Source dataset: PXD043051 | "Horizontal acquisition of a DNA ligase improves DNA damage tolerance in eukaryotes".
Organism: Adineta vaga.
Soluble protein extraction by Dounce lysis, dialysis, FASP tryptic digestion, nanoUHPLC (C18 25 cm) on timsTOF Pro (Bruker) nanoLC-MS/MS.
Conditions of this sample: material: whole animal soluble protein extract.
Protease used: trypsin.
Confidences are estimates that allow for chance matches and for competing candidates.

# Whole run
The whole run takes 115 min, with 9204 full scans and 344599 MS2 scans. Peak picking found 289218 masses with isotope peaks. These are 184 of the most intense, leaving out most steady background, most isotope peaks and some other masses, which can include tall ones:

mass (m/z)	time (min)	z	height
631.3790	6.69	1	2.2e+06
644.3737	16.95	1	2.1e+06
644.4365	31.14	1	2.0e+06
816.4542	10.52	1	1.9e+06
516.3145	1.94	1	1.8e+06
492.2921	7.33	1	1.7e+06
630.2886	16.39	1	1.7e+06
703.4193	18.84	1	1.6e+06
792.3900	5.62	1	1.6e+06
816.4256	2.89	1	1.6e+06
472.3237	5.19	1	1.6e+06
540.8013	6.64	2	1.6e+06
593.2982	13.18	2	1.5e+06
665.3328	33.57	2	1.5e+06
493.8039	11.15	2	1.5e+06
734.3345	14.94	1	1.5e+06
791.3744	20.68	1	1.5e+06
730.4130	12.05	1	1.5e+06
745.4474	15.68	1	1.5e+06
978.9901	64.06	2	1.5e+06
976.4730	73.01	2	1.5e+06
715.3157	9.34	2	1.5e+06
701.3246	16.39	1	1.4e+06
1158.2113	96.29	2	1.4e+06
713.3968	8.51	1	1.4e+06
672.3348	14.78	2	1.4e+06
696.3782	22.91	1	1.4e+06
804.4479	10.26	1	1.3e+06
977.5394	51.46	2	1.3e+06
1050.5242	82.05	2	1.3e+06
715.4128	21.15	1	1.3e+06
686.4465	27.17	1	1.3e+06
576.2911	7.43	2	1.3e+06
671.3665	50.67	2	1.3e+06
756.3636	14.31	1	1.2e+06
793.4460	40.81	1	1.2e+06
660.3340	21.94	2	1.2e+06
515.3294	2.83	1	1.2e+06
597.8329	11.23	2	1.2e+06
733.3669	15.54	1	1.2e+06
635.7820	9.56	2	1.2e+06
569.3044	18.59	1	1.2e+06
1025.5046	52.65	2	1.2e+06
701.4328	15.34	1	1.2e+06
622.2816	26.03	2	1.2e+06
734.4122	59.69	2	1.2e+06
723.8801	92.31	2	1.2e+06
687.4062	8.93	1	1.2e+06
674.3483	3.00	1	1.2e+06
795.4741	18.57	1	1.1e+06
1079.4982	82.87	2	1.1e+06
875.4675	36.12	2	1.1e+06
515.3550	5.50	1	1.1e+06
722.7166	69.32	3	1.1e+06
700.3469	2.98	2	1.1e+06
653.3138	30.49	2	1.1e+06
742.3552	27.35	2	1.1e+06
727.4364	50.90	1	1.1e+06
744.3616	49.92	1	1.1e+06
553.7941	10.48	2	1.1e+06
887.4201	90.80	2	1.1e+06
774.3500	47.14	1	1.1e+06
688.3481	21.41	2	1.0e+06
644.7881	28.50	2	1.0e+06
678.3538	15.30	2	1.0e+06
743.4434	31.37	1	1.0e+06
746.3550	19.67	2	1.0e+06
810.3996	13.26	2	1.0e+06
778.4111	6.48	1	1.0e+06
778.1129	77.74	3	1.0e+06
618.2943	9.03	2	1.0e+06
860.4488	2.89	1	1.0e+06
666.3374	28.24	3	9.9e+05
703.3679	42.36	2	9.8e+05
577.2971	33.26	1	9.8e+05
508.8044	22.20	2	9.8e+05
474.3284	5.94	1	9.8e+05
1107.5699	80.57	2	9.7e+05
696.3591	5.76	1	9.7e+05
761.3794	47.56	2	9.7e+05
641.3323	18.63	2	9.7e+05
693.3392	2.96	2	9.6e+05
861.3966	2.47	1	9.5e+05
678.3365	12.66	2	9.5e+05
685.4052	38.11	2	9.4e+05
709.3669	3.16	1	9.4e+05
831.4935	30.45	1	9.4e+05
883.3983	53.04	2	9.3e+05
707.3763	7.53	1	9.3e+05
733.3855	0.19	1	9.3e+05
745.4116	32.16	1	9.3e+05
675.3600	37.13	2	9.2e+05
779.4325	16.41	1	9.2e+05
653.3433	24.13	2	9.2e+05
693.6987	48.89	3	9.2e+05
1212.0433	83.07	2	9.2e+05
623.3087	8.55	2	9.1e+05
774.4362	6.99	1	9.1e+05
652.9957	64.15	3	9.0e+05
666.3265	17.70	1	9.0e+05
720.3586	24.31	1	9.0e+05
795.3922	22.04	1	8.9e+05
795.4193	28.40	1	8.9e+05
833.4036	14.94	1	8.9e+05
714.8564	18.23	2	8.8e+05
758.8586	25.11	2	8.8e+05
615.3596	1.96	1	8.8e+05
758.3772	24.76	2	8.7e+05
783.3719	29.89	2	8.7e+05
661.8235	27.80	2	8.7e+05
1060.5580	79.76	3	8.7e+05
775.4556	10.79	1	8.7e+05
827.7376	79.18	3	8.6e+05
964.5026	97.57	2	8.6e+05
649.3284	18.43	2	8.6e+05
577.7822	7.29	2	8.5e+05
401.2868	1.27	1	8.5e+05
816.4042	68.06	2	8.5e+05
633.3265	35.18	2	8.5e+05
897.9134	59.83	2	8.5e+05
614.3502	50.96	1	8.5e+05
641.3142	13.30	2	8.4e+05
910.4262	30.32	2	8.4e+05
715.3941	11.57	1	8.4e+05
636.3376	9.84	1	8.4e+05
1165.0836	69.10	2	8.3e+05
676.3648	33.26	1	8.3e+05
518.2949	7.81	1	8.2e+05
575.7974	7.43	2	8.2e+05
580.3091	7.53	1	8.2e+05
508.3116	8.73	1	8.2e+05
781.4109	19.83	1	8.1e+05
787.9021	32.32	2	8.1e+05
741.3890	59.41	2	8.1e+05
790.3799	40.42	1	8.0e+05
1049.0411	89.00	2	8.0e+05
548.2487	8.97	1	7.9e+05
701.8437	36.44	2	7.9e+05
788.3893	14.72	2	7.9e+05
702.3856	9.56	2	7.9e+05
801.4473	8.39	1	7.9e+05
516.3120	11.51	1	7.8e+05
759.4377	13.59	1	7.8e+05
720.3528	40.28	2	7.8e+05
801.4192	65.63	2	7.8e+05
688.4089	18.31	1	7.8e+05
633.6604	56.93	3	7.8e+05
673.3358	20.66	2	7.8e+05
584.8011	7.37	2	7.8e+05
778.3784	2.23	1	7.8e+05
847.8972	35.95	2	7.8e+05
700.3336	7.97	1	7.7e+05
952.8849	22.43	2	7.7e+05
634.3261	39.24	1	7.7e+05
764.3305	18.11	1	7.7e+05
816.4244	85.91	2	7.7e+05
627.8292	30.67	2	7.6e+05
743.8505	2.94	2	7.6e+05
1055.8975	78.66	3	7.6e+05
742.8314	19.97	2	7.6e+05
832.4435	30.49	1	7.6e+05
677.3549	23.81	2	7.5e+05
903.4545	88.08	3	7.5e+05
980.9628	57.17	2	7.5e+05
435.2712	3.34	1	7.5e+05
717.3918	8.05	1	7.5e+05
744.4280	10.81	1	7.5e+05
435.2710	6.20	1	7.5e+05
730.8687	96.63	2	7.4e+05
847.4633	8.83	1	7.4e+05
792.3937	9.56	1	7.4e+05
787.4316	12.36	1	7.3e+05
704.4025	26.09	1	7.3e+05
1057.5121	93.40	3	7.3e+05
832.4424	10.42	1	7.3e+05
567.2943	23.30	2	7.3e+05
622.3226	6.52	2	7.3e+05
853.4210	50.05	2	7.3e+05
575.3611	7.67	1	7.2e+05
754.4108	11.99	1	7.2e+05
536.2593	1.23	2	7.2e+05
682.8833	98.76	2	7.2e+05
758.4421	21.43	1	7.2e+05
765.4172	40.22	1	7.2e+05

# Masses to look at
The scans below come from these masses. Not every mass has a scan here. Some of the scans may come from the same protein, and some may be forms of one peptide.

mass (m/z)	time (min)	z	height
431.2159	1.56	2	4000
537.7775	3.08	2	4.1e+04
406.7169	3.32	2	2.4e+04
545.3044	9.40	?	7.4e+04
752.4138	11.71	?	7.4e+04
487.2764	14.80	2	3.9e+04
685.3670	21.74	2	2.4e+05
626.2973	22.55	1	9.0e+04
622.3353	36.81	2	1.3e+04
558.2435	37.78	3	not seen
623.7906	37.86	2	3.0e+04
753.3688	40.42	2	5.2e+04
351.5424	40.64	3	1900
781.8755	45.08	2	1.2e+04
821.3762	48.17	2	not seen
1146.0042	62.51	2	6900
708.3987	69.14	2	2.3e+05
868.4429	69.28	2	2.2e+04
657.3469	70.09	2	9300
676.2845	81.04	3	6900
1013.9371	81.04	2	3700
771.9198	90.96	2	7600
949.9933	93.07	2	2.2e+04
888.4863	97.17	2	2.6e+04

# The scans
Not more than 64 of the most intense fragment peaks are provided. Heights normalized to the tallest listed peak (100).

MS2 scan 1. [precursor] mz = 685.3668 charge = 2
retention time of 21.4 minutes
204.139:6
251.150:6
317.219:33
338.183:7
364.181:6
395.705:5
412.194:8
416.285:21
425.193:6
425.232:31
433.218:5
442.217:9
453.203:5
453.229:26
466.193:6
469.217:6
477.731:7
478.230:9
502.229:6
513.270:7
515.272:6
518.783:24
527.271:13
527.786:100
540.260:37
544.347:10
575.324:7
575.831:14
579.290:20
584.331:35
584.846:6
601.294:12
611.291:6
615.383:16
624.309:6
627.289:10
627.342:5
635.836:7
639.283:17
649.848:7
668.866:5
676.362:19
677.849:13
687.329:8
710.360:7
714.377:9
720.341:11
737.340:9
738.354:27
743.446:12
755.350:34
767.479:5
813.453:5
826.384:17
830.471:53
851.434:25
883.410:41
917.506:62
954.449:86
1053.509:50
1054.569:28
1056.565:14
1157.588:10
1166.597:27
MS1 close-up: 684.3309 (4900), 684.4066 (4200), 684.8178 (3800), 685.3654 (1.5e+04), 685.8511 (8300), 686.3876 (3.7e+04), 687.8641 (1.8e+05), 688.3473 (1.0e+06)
Peak labels: 317.219: y3, 416.285: y4, 544.347: y6, 615.383: y7, 743.446: y8, 830.471: y9, 917.506: y10, 1054.569: y11, 527.786: y11^2, 584.331: y12^2, 649.848: y13^2, 453.229: b4, 540.260: b5, 627.289: b6, 755.350: b7, 826.384: b8, 883.410: b9, 954.449: b10, 477.731: b10^2, 1053.509: b11, 1166.597: b12, 813.453: y9-NH3, 518.783: y11-H2O^2, 575.324: y12-H2O^2, 737.340: b7-H2O, 469.217: b10-NH3^2, 425.232: a4, 676.362: precursor-H2O^2, 251.150: int IH, 338.183: int IHS
Sequence: AMIHSSQAGAVIGK
Certainty: secure
Could also be: -
From: K Homology domain-containing protein (EDS130_LOCUS35627, A0A815KJV5, Adineta ricciae)

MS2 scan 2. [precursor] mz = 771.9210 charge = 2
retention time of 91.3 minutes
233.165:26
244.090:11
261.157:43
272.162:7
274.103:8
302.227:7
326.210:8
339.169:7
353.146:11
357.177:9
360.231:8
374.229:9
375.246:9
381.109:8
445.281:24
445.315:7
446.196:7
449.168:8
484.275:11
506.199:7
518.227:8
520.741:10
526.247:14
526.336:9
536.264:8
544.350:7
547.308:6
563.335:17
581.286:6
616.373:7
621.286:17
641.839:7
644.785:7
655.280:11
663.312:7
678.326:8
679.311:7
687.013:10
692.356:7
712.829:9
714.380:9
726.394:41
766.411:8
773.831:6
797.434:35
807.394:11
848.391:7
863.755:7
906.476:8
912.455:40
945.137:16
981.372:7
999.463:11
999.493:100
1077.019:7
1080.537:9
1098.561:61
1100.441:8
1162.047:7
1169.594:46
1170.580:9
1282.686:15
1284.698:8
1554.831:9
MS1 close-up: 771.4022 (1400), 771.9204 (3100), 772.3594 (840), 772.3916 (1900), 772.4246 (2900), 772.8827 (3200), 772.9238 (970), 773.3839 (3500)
Peak labels: 563.335: y5, 726.394: y6, 797.434: y7, 912.455: y8, 999.493: y9, 1098.561: y10, 1169.594: y11, 1282.686: y12, 641.839: y12^2, 261.157: b2, 445.281: b4, 544.350: b5, 1080.537: y10-H2O, 526.336: b5-H2O, 233.165: a2, 274.103: int SDA
Sequence: FLIAVSDAYAIFGR
Certainty: secure
Could also be: -
From: K Homology domain-containing protein (EDS130_LOCUS35627, A0A815KJV5, Adineta ricciae)

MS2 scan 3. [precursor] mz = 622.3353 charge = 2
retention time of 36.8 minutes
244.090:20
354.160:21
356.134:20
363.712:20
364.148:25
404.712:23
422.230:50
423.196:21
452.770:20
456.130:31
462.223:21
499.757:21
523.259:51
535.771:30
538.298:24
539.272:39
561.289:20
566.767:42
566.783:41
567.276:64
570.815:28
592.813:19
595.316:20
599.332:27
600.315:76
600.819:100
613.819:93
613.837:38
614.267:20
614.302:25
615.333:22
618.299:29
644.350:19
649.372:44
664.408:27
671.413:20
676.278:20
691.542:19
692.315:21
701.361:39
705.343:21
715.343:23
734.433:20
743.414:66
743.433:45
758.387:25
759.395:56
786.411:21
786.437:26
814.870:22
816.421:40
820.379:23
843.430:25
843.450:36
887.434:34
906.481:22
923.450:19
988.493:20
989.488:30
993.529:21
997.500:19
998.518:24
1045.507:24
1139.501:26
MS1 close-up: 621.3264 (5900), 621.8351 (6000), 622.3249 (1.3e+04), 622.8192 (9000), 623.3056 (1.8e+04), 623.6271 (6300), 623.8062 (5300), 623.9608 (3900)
Peak labels: 600.315: y4, 701.361: y5, 887.434: y6, 988.493: y7, 644.350: b5, 743.414: b6, 906.481: b7, 535.771: y8-NH3^2, 613.819: precursor-NH3^2
Sequence: RVTWTVYYR
Certainty: secure
Could also be: -
From: Large ribosomal subunit protein eL24 (QVE165_LOCUS22001, A0A814RCM9, Adineta steineri)

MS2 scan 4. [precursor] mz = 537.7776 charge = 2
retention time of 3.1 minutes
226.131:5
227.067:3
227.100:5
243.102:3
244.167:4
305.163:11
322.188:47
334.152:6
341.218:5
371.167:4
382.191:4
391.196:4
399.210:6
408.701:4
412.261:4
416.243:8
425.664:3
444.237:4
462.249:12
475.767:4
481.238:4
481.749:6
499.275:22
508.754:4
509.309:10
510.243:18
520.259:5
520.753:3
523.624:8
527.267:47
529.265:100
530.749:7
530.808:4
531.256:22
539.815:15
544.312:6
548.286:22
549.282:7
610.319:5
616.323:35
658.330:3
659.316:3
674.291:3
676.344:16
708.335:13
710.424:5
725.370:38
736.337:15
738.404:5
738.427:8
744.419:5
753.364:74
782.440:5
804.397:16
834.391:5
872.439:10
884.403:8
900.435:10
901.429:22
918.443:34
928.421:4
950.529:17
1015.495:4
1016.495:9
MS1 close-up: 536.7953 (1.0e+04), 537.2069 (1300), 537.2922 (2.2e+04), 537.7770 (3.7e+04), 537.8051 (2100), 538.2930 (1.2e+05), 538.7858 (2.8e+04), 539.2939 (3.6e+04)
Peak labels: 322.188: y2, 548.286: y4, 676.344: y5, 804.397: y6, 918.443: y7, 399.210: b3, 527.267: b4, 753.364: b6, 900.435: b7, 305.163: y2-NH3, 531.256: y4-NH3, 658.330: y5-H2O, 659.316: y5-NH3, 901.429: y7-NH3, 382.191: b3-NH3, 510.243: b4-NH3, 736.337: b6-NH3, 499.275: a4, 725.370: a6, 872.439: a7, 529.265: precursor-NH3^2, 227.100: int PE, 371.167: int NQQ
Sequence: RNQQPEFR
Certainty: secure
Could also be: -
From: Large ribosomal subunit protein eL24 (QVE165_LOCUS22001, A0A814RCM9, Adineta steineri)

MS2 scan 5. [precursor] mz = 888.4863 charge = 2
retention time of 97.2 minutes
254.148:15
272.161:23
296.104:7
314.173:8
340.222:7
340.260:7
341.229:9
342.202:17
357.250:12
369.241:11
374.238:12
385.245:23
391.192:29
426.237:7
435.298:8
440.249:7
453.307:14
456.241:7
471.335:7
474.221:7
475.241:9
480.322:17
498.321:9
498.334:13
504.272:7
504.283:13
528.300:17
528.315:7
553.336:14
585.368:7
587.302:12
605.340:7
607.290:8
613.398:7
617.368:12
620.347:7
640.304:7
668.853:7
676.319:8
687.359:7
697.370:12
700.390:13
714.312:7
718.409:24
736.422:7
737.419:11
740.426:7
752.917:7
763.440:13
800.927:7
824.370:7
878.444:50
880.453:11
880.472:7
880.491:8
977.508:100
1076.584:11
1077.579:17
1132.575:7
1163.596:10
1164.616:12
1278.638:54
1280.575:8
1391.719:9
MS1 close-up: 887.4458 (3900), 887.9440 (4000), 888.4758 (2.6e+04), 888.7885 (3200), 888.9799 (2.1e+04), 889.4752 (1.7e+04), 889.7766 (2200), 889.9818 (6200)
Peak labels: 391.192: y3, 504.283: y4, 617.368: y5, 718.409: y6, 878.444: y7, 977.508: y8, 1076.584: y9, 1163.596: y10, 1278.638: y11, 1391.719: y12, 752.917: y13^2, 272.161: b3, 385.245: b4, 498.334: b5, 700.390: b7, 687.359: y12-H2O^2, 800.927: y14-NH3^2, 254.148: b3-H2O, 480.322: b5-H2O, 357.250: a4, 340.260: int LLI, 342.202: int LID
Sequence: GTLLIDSVVC(cam)TLLSER
Certainty: secure
Could also be: -
From: Choline/ethanolamine kinase (EDS130_LOCUS39402, A0A815PH84, Adineta ricciae)

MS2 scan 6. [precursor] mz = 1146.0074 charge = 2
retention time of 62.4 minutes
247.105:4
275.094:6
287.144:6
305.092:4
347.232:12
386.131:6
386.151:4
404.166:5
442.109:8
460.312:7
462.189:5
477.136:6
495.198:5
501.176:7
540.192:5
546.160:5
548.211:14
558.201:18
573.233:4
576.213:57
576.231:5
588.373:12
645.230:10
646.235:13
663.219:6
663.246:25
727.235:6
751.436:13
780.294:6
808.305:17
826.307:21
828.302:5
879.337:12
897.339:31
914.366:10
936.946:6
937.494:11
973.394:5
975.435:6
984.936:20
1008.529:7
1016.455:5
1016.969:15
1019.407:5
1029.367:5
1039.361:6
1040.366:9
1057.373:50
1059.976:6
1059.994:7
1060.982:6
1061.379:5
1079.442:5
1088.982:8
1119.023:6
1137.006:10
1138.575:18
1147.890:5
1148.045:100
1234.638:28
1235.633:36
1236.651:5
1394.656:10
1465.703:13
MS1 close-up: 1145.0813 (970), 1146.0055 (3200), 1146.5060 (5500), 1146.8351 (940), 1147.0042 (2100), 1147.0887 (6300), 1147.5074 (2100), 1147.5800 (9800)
Peak labels: 347.232: y3, 460.312: y4, 588.373: y5, 751.436: y6, 937.494: y8, 1008.529: y9, 1234.638: y11, 1394.656: y12, 1465.703: y13, 1016.455: y18^2, 1059.976: y19^2, 477.136: b5, 576.213: b6, 663.246: b7, 826.307: b8, 897.339: b9, 1057.373: b10, 558.201: b6-H2O, 645.230: b7-H2O, 808.305: b8-H2O, 879.337: b9-H2O, 1039.361: b10-H2O, 548.211: a6, 1137.006: precursor-H2O^2, 305.092: int GSC(cam), 1235.633: y11 M+1
Sequence: DGSC(cam)GVSYAC(cam)PEAGEYQISIK
Certainty: favoured
Could also be: -

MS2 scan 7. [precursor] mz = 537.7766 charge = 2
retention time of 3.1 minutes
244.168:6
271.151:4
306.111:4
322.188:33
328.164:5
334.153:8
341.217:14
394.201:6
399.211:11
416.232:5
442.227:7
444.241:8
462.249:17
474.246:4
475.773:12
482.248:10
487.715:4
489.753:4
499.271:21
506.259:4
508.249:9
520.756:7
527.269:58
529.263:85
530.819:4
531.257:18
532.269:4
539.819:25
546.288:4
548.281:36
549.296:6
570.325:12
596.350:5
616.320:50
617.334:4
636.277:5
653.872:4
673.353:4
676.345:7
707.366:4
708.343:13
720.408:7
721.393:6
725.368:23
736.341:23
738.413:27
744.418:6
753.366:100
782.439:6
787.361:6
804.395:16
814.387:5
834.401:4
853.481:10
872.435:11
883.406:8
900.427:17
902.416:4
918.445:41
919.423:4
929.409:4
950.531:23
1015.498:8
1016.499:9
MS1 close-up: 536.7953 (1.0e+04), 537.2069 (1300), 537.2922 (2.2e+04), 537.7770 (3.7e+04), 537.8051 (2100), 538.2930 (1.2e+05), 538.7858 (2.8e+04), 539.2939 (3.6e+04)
The same precursor as scan 4 and at about the same time. Shared peaks include that scan's b4, b6, b7, y2, y4, y5, y6 and y7.
Peak labels: 322.188: y2, 548.281: y4, 676.345: y5, 804.395: y6, 918.445: y7, 271.151: b2, 399.211: b3, 527.269: b4, 753.366: b6, 900.427: b7, 531.257: y4-NH3, 736.341: b6-NH3, 883.406: b7-NH3, 499.271: a4, 725.368: a6, 872.435: a7, 529.263: precursor-NH3^2
Sequence: RNQQPEFR
Certainty: secure
Could also be: -
From: Large ribosomal subunit protein eL24 (QVE165_LOCUS22001, A0A814RCM9, Adineta steineri)

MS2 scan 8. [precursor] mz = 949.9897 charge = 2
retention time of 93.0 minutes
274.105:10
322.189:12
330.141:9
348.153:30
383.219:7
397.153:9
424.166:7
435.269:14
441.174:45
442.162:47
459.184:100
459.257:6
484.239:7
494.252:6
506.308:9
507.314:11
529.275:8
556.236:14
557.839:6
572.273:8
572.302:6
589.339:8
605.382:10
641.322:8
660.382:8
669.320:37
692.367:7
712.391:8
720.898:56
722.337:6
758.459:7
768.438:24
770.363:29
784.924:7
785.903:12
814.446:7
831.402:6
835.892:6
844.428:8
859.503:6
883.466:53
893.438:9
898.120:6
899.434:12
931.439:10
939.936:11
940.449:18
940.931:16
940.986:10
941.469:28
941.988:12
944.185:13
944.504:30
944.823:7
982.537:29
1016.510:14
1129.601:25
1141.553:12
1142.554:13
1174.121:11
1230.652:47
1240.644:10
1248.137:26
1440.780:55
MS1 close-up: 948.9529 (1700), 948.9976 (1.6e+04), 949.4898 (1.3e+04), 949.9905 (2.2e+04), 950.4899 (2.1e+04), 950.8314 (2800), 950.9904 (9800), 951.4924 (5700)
Peak labels: 322.189: y2, 435.269: y3, 506.308: y4, 605.382: y5, 768.438: y6, 883.466: y7, 982.537: y8, 1129.601: y9, 1230.652: y10, 1440.780: y12, 720.898: y12^2, 784.924: y13^2, 274.105: b3, 459.184: b5, 556.236: b6, 669.320: b7, 770.363: b8, 1016.510: b10, 712.391: y12-NH3^2, 441.174: b5-H2O, 442.162: b5-NH3, 899.434: b9-H2O, 641.322: a7, 940.986: precursor-H2O^2, 941.469: precursor-NH3^2, 459.257: int PITF
Sequence: TGDGQPITFVDYVAIFR
Certainty: secure
Could also be: -
From: FYVE-type domain-containing protein (XAT740_LOCUS16246, A0A814L6Y4, Adineta ricciae)

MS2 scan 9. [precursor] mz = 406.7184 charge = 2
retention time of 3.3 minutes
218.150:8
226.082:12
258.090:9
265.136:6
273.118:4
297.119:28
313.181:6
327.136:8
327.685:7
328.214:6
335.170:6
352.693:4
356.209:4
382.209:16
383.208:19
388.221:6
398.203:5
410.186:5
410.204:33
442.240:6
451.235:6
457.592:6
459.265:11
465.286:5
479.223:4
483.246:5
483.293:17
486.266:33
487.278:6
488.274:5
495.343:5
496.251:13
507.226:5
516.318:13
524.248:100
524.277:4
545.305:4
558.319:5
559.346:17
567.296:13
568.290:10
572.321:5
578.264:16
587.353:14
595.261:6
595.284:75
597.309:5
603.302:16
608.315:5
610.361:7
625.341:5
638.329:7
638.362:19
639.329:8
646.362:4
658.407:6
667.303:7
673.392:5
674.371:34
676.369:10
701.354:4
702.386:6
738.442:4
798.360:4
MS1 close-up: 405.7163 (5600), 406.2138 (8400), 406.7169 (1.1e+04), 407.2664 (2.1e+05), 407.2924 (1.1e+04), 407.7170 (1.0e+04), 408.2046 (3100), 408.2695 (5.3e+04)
Peak labels: 218.150: y2, 516.318: y5, 587.353: y6, 226.082: b2, 297.119: b3, 410.204: b4, 524.248: b5, 595.284: b6, 507.226: b5-NH3, 578.264: b6-NH3, 382.209: a4, 496.251: a5, 398.203: precursor-NH3^2
Sequence: QD(-h2o)AINAAK
Certainty: favoured
Could also be: -
From: Large ribosomal subunit protein eL24 (QVE165_LOCUS22001, A0A814RCM9, Adineta steineri), if the peptide is right

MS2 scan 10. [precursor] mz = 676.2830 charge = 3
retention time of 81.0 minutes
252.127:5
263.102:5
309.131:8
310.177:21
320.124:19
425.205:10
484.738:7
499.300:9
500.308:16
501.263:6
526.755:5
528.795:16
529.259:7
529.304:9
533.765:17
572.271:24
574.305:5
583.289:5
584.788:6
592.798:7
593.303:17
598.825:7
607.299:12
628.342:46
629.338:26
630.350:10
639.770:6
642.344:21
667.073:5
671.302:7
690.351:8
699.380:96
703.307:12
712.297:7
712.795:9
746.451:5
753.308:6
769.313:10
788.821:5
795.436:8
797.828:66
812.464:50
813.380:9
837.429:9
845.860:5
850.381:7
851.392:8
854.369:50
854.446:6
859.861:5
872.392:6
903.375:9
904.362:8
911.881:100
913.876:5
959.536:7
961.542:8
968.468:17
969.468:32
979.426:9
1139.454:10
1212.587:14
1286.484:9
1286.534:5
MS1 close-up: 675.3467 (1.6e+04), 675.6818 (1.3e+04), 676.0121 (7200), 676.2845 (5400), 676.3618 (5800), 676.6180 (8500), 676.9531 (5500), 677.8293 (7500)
Peak labels: 310.177: y2, 425.205: y3, 572.271: y4, 703.307: y5, 850.381: y6, 979.426: y7, 1139.454: y8, 1286.534: y9, 712.297: y10^2, 769.313: y11^2, 797.828: y12^2, 854.369: y13^2, 911.881: y14^2, 320.124: b3, 788.821: y12-H2O^2, 845.860: y13-NH3^2, 903.375: y14-NH3^2, 309.131: int GNH, 712.795: y10^2 M+1
Sequence: GFDIGNHFC(cam)EFMFDYK
Certainty: secure
Could also be: -
From: Choline/ethanolamine kinase (EDS130_LOCUS39402, A0A815PH84, Adineta ricciae)

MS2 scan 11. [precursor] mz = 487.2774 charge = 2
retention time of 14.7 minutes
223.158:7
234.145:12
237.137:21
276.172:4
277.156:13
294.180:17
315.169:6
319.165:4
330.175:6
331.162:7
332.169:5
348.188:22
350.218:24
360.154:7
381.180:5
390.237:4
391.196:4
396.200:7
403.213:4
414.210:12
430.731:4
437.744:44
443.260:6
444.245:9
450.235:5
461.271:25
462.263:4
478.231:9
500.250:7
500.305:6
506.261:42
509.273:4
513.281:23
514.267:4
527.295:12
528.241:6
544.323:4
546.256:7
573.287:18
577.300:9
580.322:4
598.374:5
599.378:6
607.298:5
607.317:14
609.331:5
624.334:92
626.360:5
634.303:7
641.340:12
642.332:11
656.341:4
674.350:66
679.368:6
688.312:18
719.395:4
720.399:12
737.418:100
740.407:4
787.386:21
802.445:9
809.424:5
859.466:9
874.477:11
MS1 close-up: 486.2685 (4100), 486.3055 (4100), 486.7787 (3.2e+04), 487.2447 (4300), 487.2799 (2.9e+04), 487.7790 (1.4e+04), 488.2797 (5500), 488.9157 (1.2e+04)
Peak labels: 234.145: y2, 348.188: y3, 461.271: y4, 624.334: y5, 737.418: y6, 874.477: y7, 437.744: y7^2, 237.137: b2, 350.218: b3, 513.281: b4, 626.360: b5, 740.407: b6, 330.175: y3-H2O, 331.162: y3-NH3, 443.260: y4-H2O, 444.245: y4-NH3, 809.424: b7-H2O, 598.374: a5, 277.156: int IY, 315.169: int LNS, 390.237: int IYL, 391.196: int YLN, 414.210: int HIY, 478.231: int YLNS, 527.295: int HIYL
Sequence: VHIYLNSK
Certainty: secure
Could also be: -
From: a variant or close relative of Large ribosomal subunit protein eL24 (QVE165_LOCUS22001, A0A814RCM9, Adineta steineri)
Likely interfering peptide: IGKPAPDFK, 2+, precursor 486.78. Ions: 294.180: y2, 506.261: y4, 577.300: y5, 674.350: y6, 802.445: y7, 859.466: y8

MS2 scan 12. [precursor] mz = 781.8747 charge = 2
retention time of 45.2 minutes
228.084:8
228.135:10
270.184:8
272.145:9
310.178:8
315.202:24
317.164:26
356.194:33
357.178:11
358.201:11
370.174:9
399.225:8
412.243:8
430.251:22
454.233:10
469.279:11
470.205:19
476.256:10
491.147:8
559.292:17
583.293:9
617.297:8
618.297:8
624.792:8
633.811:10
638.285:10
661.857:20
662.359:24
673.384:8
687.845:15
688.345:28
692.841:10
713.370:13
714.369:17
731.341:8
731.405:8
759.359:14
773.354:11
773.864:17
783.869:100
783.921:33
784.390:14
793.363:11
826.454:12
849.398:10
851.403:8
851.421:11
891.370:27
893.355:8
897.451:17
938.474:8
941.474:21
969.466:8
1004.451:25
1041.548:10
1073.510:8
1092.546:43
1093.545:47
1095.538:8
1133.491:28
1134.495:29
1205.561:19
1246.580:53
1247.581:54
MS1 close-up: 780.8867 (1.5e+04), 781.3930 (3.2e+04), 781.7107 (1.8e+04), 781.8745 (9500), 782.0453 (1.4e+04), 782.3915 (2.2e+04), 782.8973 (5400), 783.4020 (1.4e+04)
Peak labels: 310.178: y2, 454.233: y4, 617.297: y5, 731.341: y6, 891.370: y7, 1004.451: y8, 1133.491: y9, 1246.580: y10, 687.845: y11^2, 317.164: b2, 430.251: b3, 559.292: b4, 412.243: b3-H2O, 773.354: precursor-NH3^2, 1134.495: y9 M+1, 1247.581: y10 M+1
Sequence: (cam)-MKLEIC(cam)NYSGYK
Certainty: uncertain
Could also be: MK(cam)LEIC(cam)NYSGYK - outside chance; M(cam)KLEIC(cam)NYSGYK - outside chance
Too few site-determining ions to place the modification firmly.
From: Large ribosomal subunit protein eL24 (QVE165_LOCUS22001, A0A814RCM9, Adineta steineri)

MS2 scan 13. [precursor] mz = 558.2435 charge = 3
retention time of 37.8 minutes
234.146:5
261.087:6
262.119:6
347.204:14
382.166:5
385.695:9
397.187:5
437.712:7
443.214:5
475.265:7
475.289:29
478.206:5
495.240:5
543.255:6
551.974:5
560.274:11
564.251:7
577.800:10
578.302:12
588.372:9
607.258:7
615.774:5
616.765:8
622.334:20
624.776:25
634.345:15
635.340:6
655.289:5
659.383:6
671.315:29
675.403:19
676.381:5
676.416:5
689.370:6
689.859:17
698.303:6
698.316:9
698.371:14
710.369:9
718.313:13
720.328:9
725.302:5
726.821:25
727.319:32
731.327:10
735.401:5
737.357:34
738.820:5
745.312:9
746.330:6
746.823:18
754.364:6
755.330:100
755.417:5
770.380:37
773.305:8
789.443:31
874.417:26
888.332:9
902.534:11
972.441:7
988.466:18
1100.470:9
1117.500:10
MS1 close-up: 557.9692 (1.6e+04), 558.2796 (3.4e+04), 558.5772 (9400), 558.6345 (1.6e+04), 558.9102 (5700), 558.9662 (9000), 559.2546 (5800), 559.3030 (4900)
Peak labels: 347.204: y3, 475.265: y4, 622.334: y5, 737.357: y6, 874.417: y7, 437.712: y7^2, 988.466: y8, 1117.500: y9, 624.776: y10^2, 698.303: y11^2, 726.821: y12^2, 755.330: y13^2, 720.328: y6-NH3, 1100.470: y9-NH3, 615.774: y10-H2O^2, 718.313: y12-NH3^2, 746.330: y13-H2O^2, 746.823: y13-NH3^2, 262.119: int GGF, 727.319: y12^2 M+1
Sequence: YGGFMENHDFQATR
Certainty: secure
Could also be: -
From: K Homology domain-containing protein (EDS130_LOCUS35627, A0A815KJV5, Adineta ricciae)
Likely interfering peptide: GQNKDQVINSIGALSK, 3+, precursor 557.97. Ions: 234.146: y2, 475.289: y5, 543.255: b5, 588.372: y6, 671.315: b6, 675.403: y7, 770.380: b7, 789.443: y8, 902.534: y9

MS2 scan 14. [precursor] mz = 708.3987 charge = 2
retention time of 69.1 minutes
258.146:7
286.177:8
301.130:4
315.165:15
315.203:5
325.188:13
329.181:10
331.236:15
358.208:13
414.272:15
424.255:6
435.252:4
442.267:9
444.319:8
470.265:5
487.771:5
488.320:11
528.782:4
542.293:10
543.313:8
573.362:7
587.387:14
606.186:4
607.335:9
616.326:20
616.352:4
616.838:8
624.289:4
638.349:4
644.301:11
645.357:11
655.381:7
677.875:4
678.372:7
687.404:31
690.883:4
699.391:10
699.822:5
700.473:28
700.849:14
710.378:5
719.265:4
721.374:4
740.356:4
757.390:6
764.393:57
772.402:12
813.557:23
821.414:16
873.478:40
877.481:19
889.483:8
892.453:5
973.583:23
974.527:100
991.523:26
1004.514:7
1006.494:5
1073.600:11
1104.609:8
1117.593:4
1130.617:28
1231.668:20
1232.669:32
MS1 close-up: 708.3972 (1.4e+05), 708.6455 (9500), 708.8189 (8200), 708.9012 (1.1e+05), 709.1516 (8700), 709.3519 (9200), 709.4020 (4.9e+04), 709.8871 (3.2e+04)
Peak labels: 331.236: y3, 444.319: y4, 573.362: y5, 687.404: y6, 873.478: y7, 974.527: y8, 487.771: y8^2, 1073.600: y9, 1130.617: y10, 1231.668: y11, 286.177: b3, 442.267: b5, 543.313: b6, 528.782: y9-NH3^2, 607.335: y11-H2O^2, 325.188: b4-H2O, 424.255: b5-H2O, 414.272: a5, 699.391: precursor-H2O^2, 258.146: int TGV, 301.130: int WN, 470.265: int NEIL
Sequence: AITGVTWNEILAK
Certainty: secure
Could also be: -
From: Large ribosomal subunit protein eL24 (QVE165_LOCUS22001, A0A814RCM9, Adineta steineri)

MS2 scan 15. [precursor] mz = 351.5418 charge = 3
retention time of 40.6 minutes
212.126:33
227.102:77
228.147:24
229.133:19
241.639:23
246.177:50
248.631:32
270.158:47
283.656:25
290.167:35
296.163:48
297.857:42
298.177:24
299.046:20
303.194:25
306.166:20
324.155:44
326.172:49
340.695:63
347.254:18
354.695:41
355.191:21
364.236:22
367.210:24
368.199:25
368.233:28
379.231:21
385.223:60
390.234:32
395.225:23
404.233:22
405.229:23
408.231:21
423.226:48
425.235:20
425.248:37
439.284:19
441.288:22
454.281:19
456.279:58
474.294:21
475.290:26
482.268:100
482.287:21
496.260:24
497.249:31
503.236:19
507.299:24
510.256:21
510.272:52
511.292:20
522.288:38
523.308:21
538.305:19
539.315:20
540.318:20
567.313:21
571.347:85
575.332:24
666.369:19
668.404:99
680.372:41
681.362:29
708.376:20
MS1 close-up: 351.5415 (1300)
Peak labels: none made
Sequence: no peptide assigned

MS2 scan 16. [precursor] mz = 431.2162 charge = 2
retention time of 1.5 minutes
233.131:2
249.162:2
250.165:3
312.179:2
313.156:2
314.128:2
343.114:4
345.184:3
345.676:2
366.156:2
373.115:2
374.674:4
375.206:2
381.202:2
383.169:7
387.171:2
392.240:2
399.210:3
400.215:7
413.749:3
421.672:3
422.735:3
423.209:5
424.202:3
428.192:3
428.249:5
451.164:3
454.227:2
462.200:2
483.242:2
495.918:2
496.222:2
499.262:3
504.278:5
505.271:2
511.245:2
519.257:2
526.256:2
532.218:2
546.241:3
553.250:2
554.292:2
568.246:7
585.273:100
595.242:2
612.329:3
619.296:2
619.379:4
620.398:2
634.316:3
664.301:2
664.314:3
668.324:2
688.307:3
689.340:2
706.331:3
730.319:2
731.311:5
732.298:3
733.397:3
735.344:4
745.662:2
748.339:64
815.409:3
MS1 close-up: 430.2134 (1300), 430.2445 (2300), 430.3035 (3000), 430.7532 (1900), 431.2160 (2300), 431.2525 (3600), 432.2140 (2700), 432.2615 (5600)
Peak labels: 312.179: y2, 399.210: y3, 585.273: y5, 748.339: y6, 374.674: y6^2, 381.202: y3-H2O, 568.246: y5-NH3, 730.319: y6-H2O, 731.311: y6-NH3, 366.156: y6-NH3^2, 249.162: a2
Sequence: IYGESHR
Certainty: uncertain
Could also be: -
From: Choline/ethanolamine kinase (EDS130_LOCUS39402, A0A815PH84, Adineta ricciae), if the peptide is right

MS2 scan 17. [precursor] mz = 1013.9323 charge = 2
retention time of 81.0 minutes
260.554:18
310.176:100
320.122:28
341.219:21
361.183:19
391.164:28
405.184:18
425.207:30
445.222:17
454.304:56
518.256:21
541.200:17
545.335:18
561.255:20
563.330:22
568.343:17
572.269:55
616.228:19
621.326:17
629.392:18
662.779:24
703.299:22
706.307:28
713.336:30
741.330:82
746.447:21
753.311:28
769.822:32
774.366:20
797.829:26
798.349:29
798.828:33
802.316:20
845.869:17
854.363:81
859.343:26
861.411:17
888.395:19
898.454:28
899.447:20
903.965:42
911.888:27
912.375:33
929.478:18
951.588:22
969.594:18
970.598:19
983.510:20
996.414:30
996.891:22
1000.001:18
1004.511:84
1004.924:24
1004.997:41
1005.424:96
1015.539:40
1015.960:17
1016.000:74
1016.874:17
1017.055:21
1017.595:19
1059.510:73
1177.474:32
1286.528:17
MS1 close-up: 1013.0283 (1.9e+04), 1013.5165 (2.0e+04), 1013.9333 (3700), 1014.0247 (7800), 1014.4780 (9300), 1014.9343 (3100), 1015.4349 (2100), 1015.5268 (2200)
Same neutral mass as scan 10, at another charge and at about the same time. The peaks in common include that scan's y2, y3, y4, y5, y9, y12^2, y13^2 and y14^2.
Peak labels: 310.176: y2, 425.207: y3, 572.269: y4, 703.299: y5, 1286.528: y9, 797.829: y12^2, 854.363: y13^2, 911.888: y14^2, 320.122: b3, 741.330: b7, 888.395: b8, 1177.474: b10, 662.779: b11^2, 859.343: b14^2, 845.869: y13-NH3^2, 713.336: a7, 1004.924: precursor-H2O^2, 1005.424: precursor-NH3^2
Sequence: GFDIGNHFC(cam)EFMFDYK
Certainty: secure
Could also be: -
From: Choline/ethanolamine kinase (EDS130_LOCUS39402, A0A815PH84, Adineta ricciae)

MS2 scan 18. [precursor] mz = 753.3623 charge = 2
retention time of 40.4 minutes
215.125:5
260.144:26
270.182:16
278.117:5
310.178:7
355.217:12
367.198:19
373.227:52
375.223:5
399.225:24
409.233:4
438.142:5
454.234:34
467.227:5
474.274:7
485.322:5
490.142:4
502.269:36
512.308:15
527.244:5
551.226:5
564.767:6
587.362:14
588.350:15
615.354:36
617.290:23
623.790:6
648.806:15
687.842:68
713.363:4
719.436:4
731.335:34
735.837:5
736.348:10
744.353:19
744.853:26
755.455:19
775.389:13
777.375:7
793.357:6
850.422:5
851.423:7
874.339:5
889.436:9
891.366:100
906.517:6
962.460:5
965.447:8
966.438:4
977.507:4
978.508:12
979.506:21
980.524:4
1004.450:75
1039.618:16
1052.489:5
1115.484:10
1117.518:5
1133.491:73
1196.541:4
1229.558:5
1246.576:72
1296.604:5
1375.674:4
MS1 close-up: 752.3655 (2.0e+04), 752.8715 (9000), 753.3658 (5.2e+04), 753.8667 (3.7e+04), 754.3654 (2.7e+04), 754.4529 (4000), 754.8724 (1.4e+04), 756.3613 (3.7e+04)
Peak labels: 310.178: y2, 367.198: y3, 454.234: y4, 617.290: y5, 731.335: y6, 891.366: y7, 1004.450: y8, 1133.491: y9, 1246.576: y10, 623.790: y10^2, 687.842: y11^2, 260.144: b2, 373.227: b3, 502.269: b4, 615.354: b5, 775.389: b6, 889.436: b7, 1052.489: b8, 1196.541: b10, 874.339: y7-NH3, 1115.484: y9-H2O, 1229.558: y10-NH3, 355.217: b3-H2O, 474.274: a4, 587.362: a5, 744.353: precursor-H2O^2, 744.853: precursor-NH3^2, 438.142: int C(cam)NY, 551.226: int IC(cam)NY
Sequence: MKLEIC(cam)NYSGYK
Certainty: secure
Could also be: -
From: Large ribosomal subunit protein eL24 (QVE165_LOCUS22001, A0A814RCM9, Adineta steineri)

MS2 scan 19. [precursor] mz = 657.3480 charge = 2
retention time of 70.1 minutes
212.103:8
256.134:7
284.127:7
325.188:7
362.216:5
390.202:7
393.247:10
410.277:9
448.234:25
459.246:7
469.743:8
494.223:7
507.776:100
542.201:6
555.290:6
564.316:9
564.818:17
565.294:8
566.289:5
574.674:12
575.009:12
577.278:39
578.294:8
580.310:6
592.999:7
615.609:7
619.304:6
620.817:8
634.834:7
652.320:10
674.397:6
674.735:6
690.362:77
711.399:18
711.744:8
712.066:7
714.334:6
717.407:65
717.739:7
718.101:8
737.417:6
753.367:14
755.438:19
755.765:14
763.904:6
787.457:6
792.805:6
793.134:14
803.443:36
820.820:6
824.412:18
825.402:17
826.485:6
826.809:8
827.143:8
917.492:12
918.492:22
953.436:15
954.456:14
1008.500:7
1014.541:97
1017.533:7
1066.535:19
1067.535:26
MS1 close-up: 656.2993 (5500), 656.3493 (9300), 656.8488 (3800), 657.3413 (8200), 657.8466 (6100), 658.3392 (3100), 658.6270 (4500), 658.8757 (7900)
Peak labels: 448.234: y3, 577.278: y4, 690.362: y5, 803.443: y6, 917.492: y7, 459.246: y7^2, 1014.541: y8, 507.776: y8^2, 564.316: y9^2, 737.417: b7, 494.223: b5-NH3, 1008.500: b9-H2O, 212.103: int PN, 325.188: int LPN
Sequence: GELPNIIEC(cam)LR
Certainty: secure
Could also be: -
From: K Homology domain-containing protein (EDS130_LOCUS35627, A0A815KJV5, Adineta ricciae)

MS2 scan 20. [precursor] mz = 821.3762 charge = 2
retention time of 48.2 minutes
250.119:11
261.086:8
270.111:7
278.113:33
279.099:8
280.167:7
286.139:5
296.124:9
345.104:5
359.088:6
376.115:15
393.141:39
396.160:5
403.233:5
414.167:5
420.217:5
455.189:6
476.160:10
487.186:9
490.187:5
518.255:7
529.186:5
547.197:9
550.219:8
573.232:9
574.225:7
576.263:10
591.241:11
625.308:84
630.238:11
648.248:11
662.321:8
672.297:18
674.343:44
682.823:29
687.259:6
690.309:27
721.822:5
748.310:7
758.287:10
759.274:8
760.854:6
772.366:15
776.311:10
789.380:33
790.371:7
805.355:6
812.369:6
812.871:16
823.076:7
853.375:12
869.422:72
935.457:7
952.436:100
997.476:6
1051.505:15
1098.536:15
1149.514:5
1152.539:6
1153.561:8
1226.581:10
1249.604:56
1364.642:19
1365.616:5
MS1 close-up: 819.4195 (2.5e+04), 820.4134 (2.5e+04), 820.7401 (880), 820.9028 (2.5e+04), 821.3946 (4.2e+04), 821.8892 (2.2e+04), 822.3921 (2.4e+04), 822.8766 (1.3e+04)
Peak labels: none made
Sequence: none found

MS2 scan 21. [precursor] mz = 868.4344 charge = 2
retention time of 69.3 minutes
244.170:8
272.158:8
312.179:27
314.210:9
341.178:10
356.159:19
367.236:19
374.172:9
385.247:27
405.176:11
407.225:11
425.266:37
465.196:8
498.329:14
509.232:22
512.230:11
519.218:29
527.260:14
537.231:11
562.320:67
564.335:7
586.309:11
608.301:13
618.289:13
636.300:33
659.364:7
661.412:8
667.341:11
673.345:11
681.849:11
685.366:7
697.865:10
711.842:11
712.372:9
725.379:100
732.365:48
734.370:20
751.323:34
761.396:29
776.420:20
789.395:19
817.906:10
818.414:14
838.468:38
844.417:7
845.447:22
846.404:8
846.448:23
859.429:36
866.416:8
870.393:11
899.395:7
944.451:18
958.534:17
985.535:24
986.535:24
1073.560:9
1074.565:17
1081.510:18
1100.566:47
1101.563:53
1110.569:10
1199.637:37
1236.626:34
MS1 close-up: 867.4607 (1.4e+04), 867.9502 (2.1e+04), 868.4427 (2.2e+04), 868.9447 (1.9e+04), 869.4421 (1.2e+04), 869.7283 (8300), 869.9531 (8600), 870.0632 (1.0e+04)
Peak labels: none made
Sequence: unknown
Part of the spectrum fits: VITAIYDLLGEENRK, 2+, precursor 867.48. Ions: 314.210: b3, 385.247: b4, 498.329: b5, 732.365: y6, 776.420: b7, 845.447: y7, 958.534: y8, 1073.560: y9, 1236.626: y10

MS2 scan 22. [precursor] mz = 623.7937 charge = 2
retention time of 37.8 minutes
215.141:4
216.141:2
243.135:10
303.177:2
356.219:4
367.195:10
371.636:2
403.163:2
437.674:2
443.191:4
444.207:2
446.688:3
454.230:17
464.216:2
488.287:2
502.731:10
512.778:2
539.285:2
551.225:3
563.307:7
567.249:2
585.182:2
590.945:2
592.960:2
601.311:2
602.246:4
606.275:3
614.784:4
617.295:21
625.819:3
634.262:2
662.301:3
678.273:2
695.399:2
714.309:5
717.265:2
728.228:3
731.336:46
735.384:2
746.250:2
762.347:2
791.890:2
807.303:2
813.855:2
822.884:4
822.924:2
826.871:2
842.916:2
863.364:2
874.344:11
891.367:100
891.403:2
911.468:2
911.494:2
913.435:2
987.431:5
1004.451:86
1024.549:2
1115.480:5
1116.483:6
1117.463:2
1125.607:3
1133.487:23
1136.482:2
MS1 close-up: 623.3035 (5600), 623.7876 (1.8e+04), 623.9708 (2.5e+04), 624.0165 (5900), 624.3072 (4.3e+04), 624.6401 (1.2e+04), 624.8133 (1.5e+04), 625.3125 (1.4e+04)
Relative to scan 18, this peptide measures about 259.14 Da lighter. The peaks in common include that scan's y3, y4, y5, y6, y7, y8 and y9. Shifted by that mass: scan 18's b4 to 243.135 (b2 here), b5 to 356.219 (b3 here).
Peak labels: 367.195: y3, 454.230: y4, 617.295: y5, 731.336: y6, 891.367: y7, 1004.451: y8, 502.731: y8^2, 1133.487: y9, 567.249: y9^2, 243.135: b2, 356.219: b3, 714.309: y6-NH3, 874.344: y7-NH3, 437.674: y7-NH3^2, 987.431: y8-NH3, 1115.480: y9-H2O, 1116.483: y9-NH3, 863.364: b7-NH3, 215.141: a2, 614.784: precursor-H2O^2, 403.163: int EIC(cam), 551.225: int IC(cam)NY
Sequence: LEIC(cam)NYSGYK
Certainty: secure
Could also be: -
From: Large ribosomal subunit protein eL24 (QVE165_LOCUS22001, A0A814RCM9, Adineta steineri)
Likely interfering peptide: DATDDQVTIESAHAIQR, 3+, precursor 623.97. Ions: 303.177: y2, 695.399: y6, 911.468: y8, 1024.549: y9, 1125.607: y10

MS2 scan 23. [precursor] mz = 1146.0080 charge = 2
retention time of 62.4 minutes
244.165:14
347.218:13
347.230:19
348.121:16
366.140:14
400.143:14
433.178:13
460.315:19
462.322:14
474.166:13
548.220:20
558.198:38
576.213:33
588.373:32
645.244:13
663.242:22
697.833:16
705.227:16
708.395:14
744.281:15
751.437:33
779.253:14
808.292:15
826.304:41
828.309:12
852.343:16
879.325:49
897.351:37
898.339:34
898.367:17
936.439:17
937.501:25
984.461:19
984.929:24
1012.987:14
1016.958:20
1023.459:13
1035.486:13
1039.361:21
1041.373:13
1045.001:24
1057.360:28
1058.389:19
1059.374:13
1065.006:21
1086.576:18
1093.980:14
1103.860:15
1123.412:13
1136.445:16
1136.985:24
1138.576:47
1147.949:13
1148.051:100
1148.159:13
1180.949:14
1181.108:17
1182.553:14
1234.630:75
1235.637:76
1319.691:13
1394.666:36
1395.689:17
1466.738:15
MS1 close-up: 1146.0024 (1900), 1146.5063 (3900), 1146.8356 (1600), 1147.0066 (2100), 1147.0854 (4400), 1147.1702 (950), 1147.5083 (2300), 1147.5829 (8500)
Peak labels: 347.230: y3, 460.315: y4, 588.373: y5, 751.437: y6, 937.501: y8, 1234.630: y11, 1394.666: y12, 697.833: y12^2, 936.439: y17^2, 576.213: b6, 663.242: b7, 826.304: b8, 897.351: b9, 558.198: b6-H2O, 808.292: b8-H2O, 879.325: b9-H2O, 1039.361: b10-H2O, 1235.637: y11 M+1
Sequence: DGSC(cam)GVSYAC(cam)PEAGEYQISIK
Certainty: favoured
Could also be: -

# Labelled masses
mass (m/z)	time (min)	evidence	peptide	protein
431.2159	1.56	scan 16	IYGESHR (uncertain)	Choline/ethanolamine kinase (A0A815PH84), if the peptide is right
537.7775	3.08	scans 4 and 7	RNQQPEFR	Large ribosomal subunit protein eL24 (A0A814RCM9)
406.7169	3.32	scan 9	QD(-h2o)AINAAK (uncertain)	Large ribosomal subunit protein eL24 (A0A814RCM9), if the peptide is right
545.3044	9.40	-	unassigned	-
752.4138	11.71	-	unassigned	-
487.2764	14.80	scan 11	VHIYLNSK	a variant or close relative of Large ribosomal subunit protein eL24 (A0A814RCM9)
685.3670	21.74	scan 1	AMIHSSQAGAVIGK	K Homology domain-containing protein (A0A815KJV5)
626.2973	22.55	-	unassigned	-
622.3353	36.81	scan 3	RVTWTVYYR	Large ribosomal subunit protein eL24 (A0A814RCM9)
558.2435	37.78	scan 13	YGGFMENHDFQATR	K Homology domain-containing protein (A0A815KJV5)
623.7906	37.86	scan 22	LEIC(cam)NYSGYK	Large ribosomal subunit protein eL24 (A0A814RCM9)
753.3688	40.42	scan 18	MKLEIC(cam)NYSGYK	Large ribosomal subunit protein eL24 (A0A814RCM9)
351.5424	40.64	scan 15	unassigned	-
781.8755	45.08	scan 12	(cam)-MKLEIC(cam)NYSGYK (site uncertain)	Large ribosomal subunit protein eL24 (A0A814RCM9)
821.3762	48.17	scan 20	unassigned	-
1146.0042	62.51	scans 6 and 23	DGSC(cam)GVSYAC(cam)PEAGEYQISIK (uncertain)	-
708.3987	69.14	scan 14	AITGVTWNEILAK	Large ribosomal subunit protein eL24 (A0A814RCM9)
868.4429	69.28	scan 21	unassigned	-
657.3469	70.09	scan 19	GELPNIIEC(cam)LR	K Homology domain-containing protein (A0A815KJV5)
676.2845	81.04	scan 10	GFDIGNHFC(cam)EFMFDYK	Choline/ethanolamine kinase (A0A815PH84)
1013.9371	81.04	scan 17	GFDIGNHFC(cam)EFMFDYK	Choline/ethanolamine kinase (A0A815PH84)
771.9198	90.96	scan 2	FLIAVSDAYAIFGR	K Homology domain-containing protein (A0A815KJV5)
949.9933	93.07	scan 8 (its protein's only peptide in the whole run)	TGDGQPITFVDYVAIFR	FYVE-type domain-containing protein (A0A814L6Y4) (rests on one peptide)
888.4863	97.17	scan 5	GTLLIDSVVC(cam)TLLSER	Choline/ethanolamine kinase (A0A815PH84)

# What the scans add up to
- Scans 1, 2, 13 and 19: 4 peptides of K Homology domain-containing protein (EDS130_LOCUS35627, A0A815KJV5, Adineta ricciae). These scans cover residues 38-51, 114-127, 163-173 and 204-217 of its 326 residues.
- Scans 3, 4, 7, 11, 12, 14, 18 and 22: 6 peptides of Large ribosomal subunit protein eL24 (QVE165_LOCUS22001, A0A814RCM9, Adineta steineri) or of its close relatives. Scan 9 may belong here too.
- Scans 5, 10 and 17: 2 peptides of Choline/ethanolamine kinase (EDS130_LOCUS39402, A0A815PH84, Adineta ricciae). These scans cover residues 104-119 and 268-283 of its 412 residues. Scan 16 may belong here too.